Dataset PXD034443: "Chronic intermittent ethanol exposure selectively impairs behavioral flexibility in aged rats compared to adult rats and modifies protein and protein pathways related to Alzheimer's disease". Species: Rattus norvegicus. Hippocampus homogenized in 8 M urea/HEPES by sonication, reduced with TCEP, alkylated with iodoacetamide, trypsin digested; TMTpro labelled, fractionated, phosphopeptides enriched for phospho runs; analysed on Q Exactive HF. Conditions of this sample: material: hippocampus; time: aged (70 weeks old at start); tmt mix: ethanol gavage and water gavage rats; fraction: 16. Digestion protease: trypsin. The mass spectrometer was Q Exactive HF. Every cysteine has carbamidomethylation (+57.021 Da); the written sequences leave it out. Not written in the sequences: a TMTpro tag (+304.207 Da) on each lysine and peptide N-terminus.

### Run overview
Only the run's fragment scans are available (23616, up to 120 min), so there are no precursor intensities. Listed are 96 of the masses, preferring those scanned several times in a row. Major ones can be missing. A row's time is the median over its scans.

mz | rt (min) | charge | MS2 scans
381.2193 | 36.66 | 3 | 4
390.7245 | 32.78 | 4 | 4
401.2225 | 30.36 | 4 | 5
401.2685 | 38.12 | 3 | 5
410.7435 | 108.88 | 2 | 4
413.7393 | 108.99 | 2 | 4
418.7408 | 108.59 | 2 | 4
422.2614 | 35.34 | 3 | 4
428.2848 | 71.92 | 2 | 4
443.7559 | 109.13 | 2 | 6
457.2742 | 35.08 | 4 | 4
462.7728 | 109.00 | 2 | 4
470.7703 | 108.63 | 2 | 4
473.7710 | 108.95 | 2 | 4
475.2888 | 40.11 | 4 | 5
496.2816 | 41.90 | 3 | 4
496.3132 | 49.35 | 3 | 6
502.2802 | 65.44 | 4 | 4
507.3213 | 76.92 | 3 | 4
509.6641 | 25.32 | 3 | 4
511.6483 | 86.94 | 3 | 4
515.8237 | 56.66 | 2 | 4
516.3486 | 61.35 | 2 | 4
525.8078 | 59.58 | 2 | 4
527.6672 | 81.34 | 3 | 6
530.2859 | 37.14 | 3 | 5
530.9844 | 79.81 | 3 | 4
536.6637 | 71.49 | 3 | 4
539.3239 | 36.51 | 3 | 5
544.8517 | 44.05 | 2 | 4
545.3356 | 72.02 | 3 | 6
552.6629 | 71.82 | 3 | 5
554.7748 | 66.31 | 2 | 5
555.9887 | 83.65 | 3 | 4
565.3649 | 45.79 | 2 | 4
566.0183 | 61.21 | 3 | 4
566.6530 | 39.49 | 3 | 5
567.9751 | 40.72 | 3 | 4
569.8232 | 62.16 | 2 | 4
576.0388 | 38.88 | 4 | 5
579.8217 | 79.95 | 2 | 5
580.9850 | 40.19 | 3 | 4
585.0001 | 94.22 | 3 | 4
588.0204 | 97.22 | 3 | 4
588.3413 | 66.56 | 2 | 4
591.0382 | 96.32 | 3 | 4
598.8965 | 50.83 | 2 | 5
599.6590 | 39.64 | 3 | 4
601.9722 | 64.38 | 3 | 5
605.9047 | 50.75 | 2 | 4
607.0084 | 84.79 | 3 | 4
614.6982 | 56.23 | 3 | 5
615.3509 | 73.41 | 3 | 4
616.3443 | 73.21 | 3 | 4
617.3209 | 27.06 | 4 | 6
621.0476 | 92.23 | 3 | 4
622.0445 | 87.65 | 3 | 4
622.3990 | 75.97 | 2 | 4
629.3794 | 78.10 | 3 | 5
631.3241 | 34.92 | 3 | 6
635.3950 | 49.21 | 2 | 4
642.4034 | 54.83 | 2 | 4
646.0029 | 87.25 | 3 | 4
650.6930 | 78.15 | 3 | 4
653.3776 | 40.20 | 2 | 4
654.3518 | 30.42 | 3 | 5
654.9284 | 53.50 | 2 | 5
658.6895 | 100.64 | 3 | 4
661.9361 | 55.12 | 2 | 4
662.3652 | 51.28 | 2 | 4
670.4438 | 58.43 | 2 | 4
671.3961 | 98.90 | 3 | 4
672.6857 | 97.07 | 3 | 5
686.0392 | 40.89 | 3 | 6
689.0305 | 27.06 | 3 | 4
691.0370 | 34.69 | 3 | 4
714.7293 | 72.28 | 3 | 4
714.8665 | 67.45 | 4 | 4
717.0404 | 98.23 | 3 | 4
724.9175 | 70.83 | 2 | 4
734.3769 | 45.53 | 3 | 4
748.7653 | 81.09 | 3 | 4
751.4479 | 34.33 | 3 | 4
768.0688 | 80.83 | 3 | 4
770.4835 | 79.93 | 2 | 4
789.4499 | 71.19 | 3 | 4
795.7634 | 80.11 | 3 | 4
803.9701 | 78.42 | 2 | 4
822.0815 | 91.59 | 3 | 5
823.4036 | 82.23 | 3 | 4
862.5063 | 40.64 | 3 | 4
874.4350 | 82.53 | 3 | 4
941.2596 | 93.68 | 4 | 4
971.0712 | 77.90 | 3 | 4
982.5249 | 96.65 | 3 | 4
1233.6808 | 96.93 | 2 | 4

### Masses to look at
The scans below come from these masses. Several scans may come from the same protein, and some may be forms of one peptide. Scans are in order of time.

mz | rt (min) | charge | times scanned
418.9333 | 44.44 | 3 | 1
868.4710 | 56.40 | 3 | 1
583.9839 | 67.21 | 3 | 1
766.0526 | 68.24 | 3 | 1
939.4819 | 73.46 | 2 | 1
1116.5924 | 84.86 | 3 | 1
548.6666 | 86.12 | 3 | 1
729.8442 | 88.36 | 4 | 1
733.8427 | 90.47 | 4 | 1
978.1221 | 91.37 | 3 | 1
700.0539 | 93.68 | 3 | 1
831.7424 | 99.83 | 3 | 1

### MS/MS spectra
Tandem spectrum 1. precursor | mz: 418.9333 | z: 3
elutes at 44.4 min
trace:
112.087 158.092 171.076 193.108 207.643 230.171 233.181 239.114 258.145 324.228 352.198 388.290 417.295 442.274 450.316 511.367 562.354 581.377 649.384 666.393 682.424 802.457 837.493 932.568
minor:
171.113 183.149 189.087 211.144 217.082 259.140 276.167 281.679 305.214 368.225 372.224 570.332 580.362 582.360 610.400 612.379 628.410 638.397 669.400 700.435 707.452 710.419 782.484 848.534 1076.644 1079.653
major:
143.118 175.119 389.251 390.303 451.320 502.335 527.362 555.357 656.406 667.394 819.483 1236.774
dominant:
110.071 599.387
Proposed peptide: LHTPLLTR
Match confidence: 0.99
Source protein: Neuropilin-2 (Nrp2, O35276)
Identified fragments: 110.07 [imm(H)], 112.09 [imm(R-NH3)], 158.09 [y1-NH3], 175.12 [y1], 183.15 [int. PL-CO], 211.14 [int. PL], 239.11 [int. HT], 259.14 [y2-NH3], 276.17 [y2], 305.21 [whole tag], 324.23 [int. PLL], 368.23 [b4-H2O++], 372.22 [y3-NH3], 389.25 [y3], 390.30 [a1], 502.34 [y4], 527.36 [a2], 555.36 [b2], 581.38 [y5-H2O], 582.36 [y5-NH3], 599.39 [y5], 628.41 [a3], 638.40 [b3-H2O], 656.41 [b3], 682.42 [y6-H2O], 700.44 [y6], 819.48 [y7-H2O], 837.49 [y7], 848.53 [b5-H2O]

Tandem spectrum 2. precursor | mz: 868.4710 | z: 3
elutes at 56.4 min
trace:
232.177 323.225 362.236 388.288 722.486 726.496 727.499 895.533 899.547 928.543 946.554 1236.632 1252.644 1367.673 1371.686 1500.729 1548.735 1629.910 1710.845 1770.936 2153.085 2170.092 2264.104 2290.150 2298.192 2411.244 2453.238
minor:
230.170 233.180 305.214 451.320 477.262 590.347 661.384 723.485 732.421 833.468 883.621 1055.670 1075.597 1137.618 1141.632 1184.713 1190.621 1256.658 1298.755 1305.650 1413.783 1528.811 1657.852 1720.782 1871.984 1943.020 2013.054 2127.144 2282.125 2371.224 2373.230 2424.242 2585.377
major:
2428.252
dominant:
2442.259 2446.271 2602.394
Proposed peptide: GDIAATLEDDNEGDKK
Match confidence: 0.99
Source protein: Eukaryotic translation initiation factor 5B (Eif5b, B2GUV7)
Identified fragments: 305.21 [whole tag], 362.24 [b1], 451.32 [y1], 477.26 [b2], 590.35 [b3], 661.38 [b4], 732.42 [b5], 833.47 [b6], 883.62 [y2], 928.54 [b7-H2O], 946.55 [b7], 1055.67 [y4], 1075.60 [b8], 1184.71 [y5], 1190.62 [b9], 1298.76 [y6], 1305.65 [b10], 1413.78 [y7], 1528.81 [y8], 1548.74 [b12], 1657.85 [y9], 1720.78 [b14], 1770.94 [y10], 1871.98 [y11], 1943.02 [y12], 2127.14 [y14], 2153.09 [b15]

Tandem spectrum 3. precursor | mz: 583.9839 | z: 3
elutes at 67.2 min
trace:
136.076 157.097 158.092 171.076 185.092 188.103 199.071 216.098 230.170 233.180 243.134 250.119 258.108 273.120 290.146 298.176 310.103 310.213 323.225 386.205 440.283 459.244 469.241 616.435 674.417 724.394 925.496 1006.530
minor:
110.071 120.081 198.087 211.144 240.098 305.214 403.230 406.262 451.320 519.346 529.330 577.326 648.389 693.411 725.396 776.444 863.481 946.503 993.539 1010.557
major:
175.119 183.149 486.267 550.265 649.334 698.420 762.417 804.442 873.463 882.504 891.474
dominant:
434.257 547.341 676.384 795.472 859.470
Proposed peptide: EIEQSPLVM[Oxidation]LDR
Match confidence: 0.99
Source protein: Diacylglycerol kinase gamma (Dgkg, P49620)
Identified fragments: 157.10 [int. SP-CO], 158.09 [y1-NH3], 175.12 [y1], 183.15 [int. PL-CO], 185.09 [int. SP], 188.10 [int. QS-CO], 198.09 [int. QS-H2O], 211.14 [int. PL], 216.10 [int. QS], 240.10 [int. EQ-H2O], 243.13 [int. IE], 258.11 [int. EQ], 273.12 [y2-NH3], 290.15 [y2], 298.18 [int. SPL], 305.21 [whole tag], 310.21 [int. PLV], 386.21 [y3-NH3], 403.23 [y3], 406.26 [a1], 434.26 [b1], 486.27 [y4-CH4SO], 519.35 [a2], 529.33 [b2-H2O], 547.34 [b2], 550.27 [y4], 648.39 [a3], 649.33 [y5], 676.38 [b3], 698.42 [y6-CH4SO], 762.42 [y6], 776.44 [a4], 795.47 [y7-CH4SO], 804.44 [b4], 859.47 [y7], 863.48 [a5], 873.46 [b5-H2O], 882.50 [y8-CH4SO], 891.47 [b5], 946.50 [y8], 1010.56 [y9-CH4SO]

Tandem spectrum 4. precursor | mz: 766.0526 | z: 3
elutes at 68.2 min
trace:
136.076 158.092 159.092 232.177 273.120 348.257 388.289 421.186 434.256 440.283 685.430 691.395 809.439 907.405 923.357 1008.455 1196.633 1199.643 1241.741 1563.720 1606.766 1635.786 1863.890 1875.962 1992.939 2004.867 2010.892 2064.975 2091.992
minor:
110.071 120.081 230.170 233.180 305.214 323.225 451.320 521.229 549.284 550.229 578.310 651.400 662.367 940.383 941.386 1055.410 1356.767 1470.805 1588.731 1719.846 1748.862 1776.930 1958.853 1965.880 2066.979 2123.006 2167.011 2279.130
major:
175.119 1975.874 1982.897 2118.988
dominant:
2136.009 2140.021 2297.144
Proposed peptide: EDIFKDNFEEMDR
Match confidence: 0.99
Source protein: Tubulin gamma chain (Tubg2, A0A8I6A8A1)
Identified fragments: 120.08 [imm(F)], 158.09 [y1-NH3], 175.12 [y1], 273.12 [y2-NH3], 305.21 [whole tag], 421.19 [y3], 434.26 [b1], 549.28 [b2], 550.23 [y4], 662.37 [b3], 809.44 [b4], 923.36 [y7-NH3], 940.38 [y7], 1055.41 [y8], 1241.74 [b5], 1356.77 [b6], 1470.81 [b7], 1875.96 [b10]

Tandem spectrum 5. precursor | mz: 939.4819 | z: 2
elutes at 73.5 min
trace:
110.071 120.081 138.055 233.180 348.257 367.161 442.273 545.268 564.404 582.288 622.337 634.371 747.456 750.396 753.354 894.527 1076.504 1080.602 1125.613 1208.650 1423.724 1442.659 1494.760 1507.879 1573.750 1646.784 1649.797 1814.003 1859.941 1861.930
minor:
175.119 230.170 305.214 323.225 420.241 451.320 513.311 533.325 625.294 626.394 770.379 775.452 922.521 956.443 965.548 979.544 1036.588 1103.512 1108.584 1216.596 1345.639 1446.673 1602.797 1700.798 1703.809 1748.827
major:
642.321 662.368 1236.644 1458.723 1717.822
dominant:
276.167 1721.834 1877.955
Proposed peptide: DLELFGEQPPGDTR
Match confidence: 0.99
Source protein: STE20-related kinase adapter protein alpha (Strada, A0A8I6GKR2)
Identified fragments: 120.08 [imm(F)], 175.12 [y1], 276.17 [y2], 305.21 [whole tag], 367.16 [int. PPGD], 420.24 [b1], 533.33 [b2], 545.27 [y5], 625.29 [y6-NH3], 634.37 [a3], 642.32 [y6], 662.37 [b3], 747.46 [a4], 753.35 [y7-NH3], 770.38 [y7], 775.45 [b4], 894.53 [a5], 922.52 [b5], 956.44 [y9], 979.54 [b6], 1103.51 [y10], 1108.58 [b7], 1208.65 [a8], 1216.60 [y11], 1236.64 [b8], 1345.64 [y12], 1458.72 [y13], 1602.80 [b12], 1877.96 [prec]

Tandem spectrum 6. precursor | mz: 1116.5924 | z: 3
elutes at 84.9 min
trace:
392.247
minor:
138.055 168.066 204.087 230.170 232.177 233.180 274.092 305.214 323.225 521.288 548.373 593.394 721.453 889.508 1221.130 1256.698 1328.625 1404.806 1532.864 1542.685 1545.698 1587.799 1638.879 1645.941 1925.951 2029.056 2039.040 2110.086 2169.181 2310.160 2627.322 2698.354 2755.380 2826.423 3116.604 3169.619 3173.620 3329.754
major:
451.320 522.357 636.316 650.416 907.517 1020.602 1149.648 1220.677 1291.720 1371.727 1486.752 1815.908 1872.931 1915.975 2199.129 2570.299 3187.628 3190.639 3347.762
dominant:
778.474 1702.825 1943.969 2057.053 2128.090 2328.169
Proposed peptide: SEDSTKDDTDLGALAAEIEGAGAAK
Match confidence: 0.99
Source protein: Eukaryotic translation initiation factor 5B (Eif5b, B2GUV7)
Identified fragments: 305.21 [whole tag], 392.25 [b1], 451.32 [y1], 521.29 [b2], 522.36 [y2], 593.39 [y3], 636.32 [b3], 650.42 [y4], 721.45 [y5], 778.47 [y6], 889.51 [y7-H2O], 907.52 [y7], 1020.60 [y8], 1149.65 [y9], 1220.68 [y10], 1221.13 [b18++], 1256.70 [b6], 1291.72 [y11], 1371.73 [b7], 1404.81 [y12], 1486.75 [b8], 1532.86 [y14], 1587.80 [b9], 1645.94 [y15], 1702.83 [b10], 1815.91 [b11], 1872.93 [b12], 1915.98 [a13], 1925.95 [b13-H2O], 1943.97 [b13], 2029.06 [a14], 2039.04 [b14-H2O], 2057.05 [b14], 2110.09 [b15-H2O], 2128.09 [b15], 2199.13 [b16], 2310.16 [b17-H2O], 2328.17 [b17], 2570.30 [b19], 2627.32 [b20], 2698.35 [b21], 2755.38 [b22], 2826.42 [b23], 3347.76 [prec]

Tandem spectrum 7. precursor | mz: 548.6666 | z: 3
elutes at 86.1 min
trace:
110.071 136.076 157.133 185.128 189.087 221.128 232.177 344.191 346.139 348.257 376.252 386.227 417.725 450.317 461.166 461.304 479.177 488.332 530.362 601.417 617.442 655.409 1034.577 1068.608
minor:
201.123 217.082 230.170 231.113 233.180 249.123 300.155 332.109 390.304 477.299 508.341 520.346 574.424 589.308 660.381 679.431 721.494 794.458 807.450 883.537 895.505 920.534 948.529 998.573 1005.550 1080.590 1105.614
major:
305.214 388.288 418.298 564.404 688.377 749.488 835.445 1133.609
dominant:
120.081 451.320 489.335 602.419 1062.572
Proposed peptide: LAIFTDDIK
Match confidence: 0.99
Source protein: Syntaxin-1B (Stx1b, P61265)
Identified fragments: 120.08 [imm(F)], 157.13 [int. AI-CO], 185.13 [int. AI], 189.09 [int. TD-CO], 217.08 [int. TD], 221.13 [int. FT-CO], 231.11 [int. FT-H2O], 249.12 [int. FT], 305.21 [whole tag], 332.11 [int. TDD], 390.30 [a1], 418.30 [b1], 451.32 [y1], 479.18 [int. FTDD], 489.34 [b2], 564.40 [y2], 574.42 [a3], 602.42 [b3], 679.43 [y3], 721.49 [a4], 749.49 [b4], 794.46 [y4], 895.51 [y5], 1062.57 [b7-H2O], 1080.59 [b7]

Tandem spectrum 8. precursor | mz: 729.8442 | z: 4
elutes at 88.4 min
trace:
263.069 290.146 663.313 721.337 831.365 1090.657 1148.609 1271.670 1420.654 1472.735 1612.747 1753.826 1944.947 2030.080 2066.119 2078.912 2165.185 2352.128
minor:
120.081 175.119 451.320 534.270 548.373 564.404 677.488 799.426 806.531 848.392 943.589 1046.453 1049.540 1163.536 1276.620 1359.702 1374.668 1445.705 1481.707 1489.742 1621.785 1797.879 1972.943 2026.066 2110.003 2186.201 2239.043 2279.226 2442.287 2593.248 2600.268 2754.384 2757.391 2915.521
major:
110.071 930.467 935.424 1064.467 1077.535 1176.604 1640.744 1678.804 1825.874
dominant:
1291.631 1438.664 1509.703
Proposed peptide: ELHDMFVDM[Oxidation]AMLVESQGEMIDR
Match confidence: 0.95
Source protein: Syntaxin-1B (Stx1b, P61265)
Identified fragments: 110.07 [imm(H)], 120.08 [imm(F)], 175.12 [y1], 263.07 [int. DM[Oxidation]], 290.15 [y2], 534.27 [y4], 663.31 [y5], 799.43 [b4], 831.37 [y7-NH3], 848.39 [y7], 930.47 [b5], 935.42 [y8], 1046.45 [y9-H2O], 1049.54 [a6], 1064.47 [y9], 1077.54 [b6], 1148.61 [a7], 1163.54 [y10], 1176.60 [b7], 1276.62 [y11], 1291.63 [b8], 1374.67 [b9-CH4SO], 1420.65 [b9-H2O], 1438.66 [b9], 1445.71 [b10-CH4SO], 1481.71 [a10], 1509.70 [b10], 1612.75 [a11], 1640.74 [b11], 1753.83 [b12]

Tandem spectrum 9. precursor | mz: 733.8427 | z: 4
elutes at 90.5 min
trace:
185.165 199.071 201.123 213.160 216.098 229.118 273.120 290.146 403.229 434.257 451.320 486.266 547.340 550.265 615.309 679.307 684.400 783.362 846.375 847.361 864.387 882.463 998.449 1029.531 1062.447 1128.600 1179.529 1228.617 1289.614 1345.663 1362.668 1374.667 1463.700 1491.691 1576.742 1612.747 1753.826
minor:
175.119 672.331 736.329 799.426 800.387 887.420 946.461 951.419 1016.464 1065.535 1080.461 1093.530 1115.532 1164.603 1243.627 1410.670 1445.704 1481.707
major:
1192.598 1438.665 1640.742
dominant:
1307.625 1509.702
Against scan 8, the neutral mass is about 15.99 Da heavier. Shared peaks include scan 8's b4, b9, b10, b11, b12, y1 and y2. Shifted by that mass: that scan's b5 to 946.46, b6 to 1093.53, b7 to 1192.60, b8 to 1307.63, y4 to 550.27.
Proposed peptide: ELHDM[Oxidation]FVDMAMLVESQGEM[Oxidation]IDR
Match confidence: 0.99
Source protein: Syntaxin-1B (Stx1b, P61265)
Identified fragments: 175.12 [y1], 185.17 [int. LV-CO], 201.12 [int. VE-CO], 213.16 [int. LV], 216.10 [int. SQ], 229.12 [int. VE], 273.12 [y2-NH3], 290.15 [y2], 403.23 [y3], 434.26 [b1], 486.27 [y4-CH4SO], 547.34 [b2], 550.27 [y4], 615.31 [y5-CH4SO], 672.33 [y6-CH4SO], 679.31 [y5], 684.40 [b3], 736.33 [y6], 799.43 [b4], 800.39 [y7-CH4SO], 846.38 [y7-H2O], 847.36 [y7-NH3], 864.39 [y7], 882.46 [b5-CH4SO], 887.42 [y8-CH4SO], 946.46 [b5], 951.42 [y8], 1016.46 [y9-CH4SO], 1029.53 [b6-CH4SO], 1062.45 [y9-H2O], 1065.54 [a6], 1080.46 [y9], 1093.53 [b6], 1115.53 [y10-CH4SO], 1128.60 [b7-CH4SO], 1164.60 [a7], 1179.53 [y10], 1192.60 [b7], 1228.62 [y11-CH4SO], 1243.63 [b8-CH4SO], 1289.61 [b8-H2O], 1307.63 [b8], 1374.67 [b9-CH4SO], 1410.67 [a9], 1438.67 [b9], 1445.70 [b10-CH4SO], 1481.71 [a10], 1491.69 [b10-H2O], 1509.70 [b10], 1576.74 [b11-CH4SO], 1612.75 [a11], 1640.74 [b11], 1753.83 [b12]

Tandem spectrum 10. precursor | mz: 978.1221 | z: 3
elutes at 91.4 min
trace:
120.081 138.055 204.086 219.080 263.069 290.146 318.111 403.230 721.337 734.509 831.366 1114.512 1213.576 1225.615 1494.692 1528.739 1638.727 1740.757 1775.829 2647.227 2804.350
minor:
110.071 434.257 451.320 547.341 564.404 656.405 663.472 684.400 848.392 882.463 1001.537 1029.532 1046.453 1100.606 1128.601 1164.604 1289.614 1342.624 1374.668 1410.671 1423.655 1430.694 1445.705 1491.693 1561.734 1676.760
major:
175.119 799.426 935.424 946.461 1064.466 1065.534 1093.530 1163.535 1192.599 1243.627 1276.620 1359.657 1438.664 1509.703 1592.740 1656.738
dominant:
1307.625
The same neutral mass as scan 9, at another charge. A modification may sit on another residue here, which would move the fragments between the two sites. Shared peaks include that scan's b6, b7, b8, b9, b10, y1, y2 and y3.
Proposed peptide: ELHDM[Oxidation]FVDMAM[Oxidation]LVESQGEMIDR
Match confidence: 0.99
Source protein: Syntaxin-1B (Stx1b, P61265)
Identified fragments: 110.07 [imm(H)], 120.08 [imm(F)], 175.12 [y1], 219.08 [int. AM[Oxidation]], 263.07 [int. DM[Oxidation]], 290.15 [y2], 318.11 [int. DMA], 403.23 [y3], 434.26 [b1], 547.34 [b2], 656.41 [a3], 684.40 [b3], 799.43 [b4], 831.37 [y7-NH3], 848.39 [y7], 882.46 [b5-CH4SO], 935.42 [y8], 946.46 [b5], 1029.53 [b6-CH4SO], 1046.45 [y9-H2O], 1064.47 [y9], 1065.53 [a6], 1093.53 [b6], 1128.60 [b7-CH4SO], 1163.54 [y10], 1164.60 [a7], 1192.60 [b7], 1243.63 [b8-CH4SO], 1276.62 [y11], 1289.61 [b8-H2O], 1307.63 [b8], 1359.66 [y12-CH4SO], 1374.67 [b9-CH4SO], 1410.67 [a9], 1423.66 [y12], 1430.69 [y13-CH4SO], 1438.66 [b9], 1445.71 [b10-CH4SO], 1491.69 [b10-H2O], 1494.69 [y13], 1509.70 [b10], 1561.73 [y14-CH4SO], 1592.74 [b11-CH4SO], 1638.73 [b11-H2O], 1656.74 [b11], 1676.76 [y15-CH4SO], 1740.76 [y15], 1775.83 [y16-CH4SO]

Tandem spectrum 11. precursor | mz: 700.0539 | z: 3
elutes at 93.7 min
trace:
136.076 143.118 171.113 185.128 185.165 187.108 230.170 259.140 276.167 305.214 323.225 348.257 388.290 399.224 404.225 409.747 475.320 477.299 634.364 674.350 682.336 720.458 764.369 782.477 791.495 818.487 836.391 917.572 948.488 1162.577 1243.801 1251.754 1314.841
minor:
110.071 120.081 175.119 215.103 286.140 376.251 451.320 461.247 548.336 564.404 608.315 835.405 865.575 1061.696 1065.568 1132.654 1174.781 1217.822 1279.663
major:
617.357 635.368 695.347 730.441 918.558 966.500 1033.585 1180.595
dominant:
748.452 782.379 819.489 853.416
Proposed peptide: ATASLAVDVIASSFGQTR
Match confidence: 0.99
Source protein: Arginase-2, mitochondrial (Arg2, O08701)
Identified fragments: 120.08 [imm(F)], 143.12 [int. AV-CO], 171.11 [int. AV], 175.12 [y1], 185.13 [int. LA], 187.11 [int. VD-CO], 215.10 [int. VD], 259.14 [y2-NH3], 276.17 [y2], 286.14 [int. AVD], 305.21 [whole tag], 348.26 [a1], 376.25 [b1], 399.22 [int. LAVD], 404.23 [y3], 461.25 [y4], 477.30 [b2], 548.34 [b3], 608.32 [y5], 617.36 [b4-H2O], 635.37 [b4], 695.35 [y6], 720.46 [a5], 730.44 [b5-H2O], 748.45 [b5], 764.37 [y7-H2O], 782.38 [y7], 791.50 [a6], 819.49 [b6], 835.41 [y8-H2O], 836.39 [y8-NH3], 853.42 [y8], 918.56 [b7], 948.49 [y9-H2O], 966.50 [y9], 1033.59 [b8], 1065.57 [y10], 1132.65 [b9], 1162.58 [y11-H2O], 1180.60 [y11], 1279.66 [y12]

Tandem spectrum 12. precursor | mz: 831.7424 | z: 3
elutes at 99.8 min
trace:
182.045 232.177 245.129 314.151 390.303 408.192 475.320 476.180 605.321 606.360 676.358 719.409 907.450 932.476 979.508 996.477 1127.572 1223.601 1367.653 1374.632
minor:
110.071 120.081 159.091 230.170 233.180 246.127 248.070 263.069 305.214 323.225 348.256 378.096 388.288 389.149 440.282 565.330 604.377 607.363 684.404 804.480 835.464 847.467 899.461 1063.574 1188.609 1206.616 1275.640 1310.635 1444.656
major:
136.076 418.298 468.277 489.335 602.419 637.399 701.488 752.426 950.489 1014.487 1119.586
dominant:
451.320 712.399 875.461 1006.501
Proposed peptide: YPFYMLSCIDM[Oxidation]DWK
Match confidence: 0.99
Source protein: Very-long-chain (3R)-3-hydroxyacyl-CoA dehydratase (Hacd3, A6J5D7)
Identified fragments: 120.08 [imm(F)], 136.08 [imm(Y)], 159.09 [imm(W)], 245.13 [int. PF], 248.07 [int. SC], 263.07 [int. DM[Oxidation]], 305.21 [whole tag], 378.10 [int. DM[Oxidation]D], 389.15 [int. CID], 408.19 [int. PFY], 440.28 [a1], 451.32 [y1], 468.28 [b1], 476.18 [int. SCID], 565.33 [b2], 637.40 [y2], 684.40 [a3], 712.40 [b3], 752.43 [y3], 835.46 [y4-CH4SO], 847.47 [a4], 875.46 [b4], 899.46 [y4], 950.49 [y5-CH4SO], 996.48 [y5-H2O], 1006.50 [b5], 1014.49 [y5], 1063.57 [y6-CH4SO], 1119.59 [b6], 1127.57 [y6], 1188.61 [b7-H2O], 1206.62 [b7], 1223.60 [y7-CH4SO], 1310.64 [y8-CH4SO], 1374.63 [y8]

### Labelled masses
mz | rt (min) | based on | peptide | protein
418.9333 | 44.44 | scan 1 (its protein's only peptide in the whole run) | LHTPLLTR | Nrp2 (rests on one peptide)
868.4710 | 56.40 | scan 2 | GDIAATLEDDNEGDKK | Eif5b
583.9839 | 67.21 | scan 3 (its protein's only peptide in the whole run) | EIEQSPLVM[Oxidation]LDR | Dgkg (rests on one peptide)
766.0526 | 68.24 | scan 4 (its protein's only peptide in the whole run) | EDIFKDNFEEMDR | Tubg2 (rests on one peptide)
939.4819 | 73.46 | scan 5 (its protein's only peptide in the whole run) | DLELFGEQPPGDTR | Strada (rests on one peptide)
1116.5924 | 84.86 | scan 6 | SEDSTKDDTDLGALAAEIEGAGAAK | Eif5b
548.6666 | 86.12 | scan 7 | LAIFTDDIK | Stx1b
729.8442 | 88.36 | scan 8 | ELHDMFVDM[Oxidation]AMLVESQGEMIDR | Stx1b
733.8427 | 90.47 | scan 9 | ELHDM[Oxidation]FVDMAMLVESQGEM[Oxidation]IDR | Stx1b
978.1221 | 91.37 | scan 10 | ELHDM[Oxidation]FVDMAM[Oxidation]LVESQGEMIDR | Stx1b
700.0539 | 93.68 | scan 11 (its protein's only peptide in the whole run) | ATASLAVDVIASSFGQTR | Arg2 (rests on one peptide)
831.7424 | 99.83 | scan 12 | YPFYMLSCIDM[Oxidation]DWK | Hacd3

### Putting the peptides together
- Scans 2 and 6: 2 peptides of Eukaryotic translation initiation factor 5B (Eif5b, B2GUV7). These scans cover residues 9-33 and 298-313 of its 1216 residues.
- Scans 7, 8, 9 and 10: 2 peptides of Syntaxin-1B (Stx1b, P61265). These scans cover residues 173-181 and 210-231 of its 288 residues.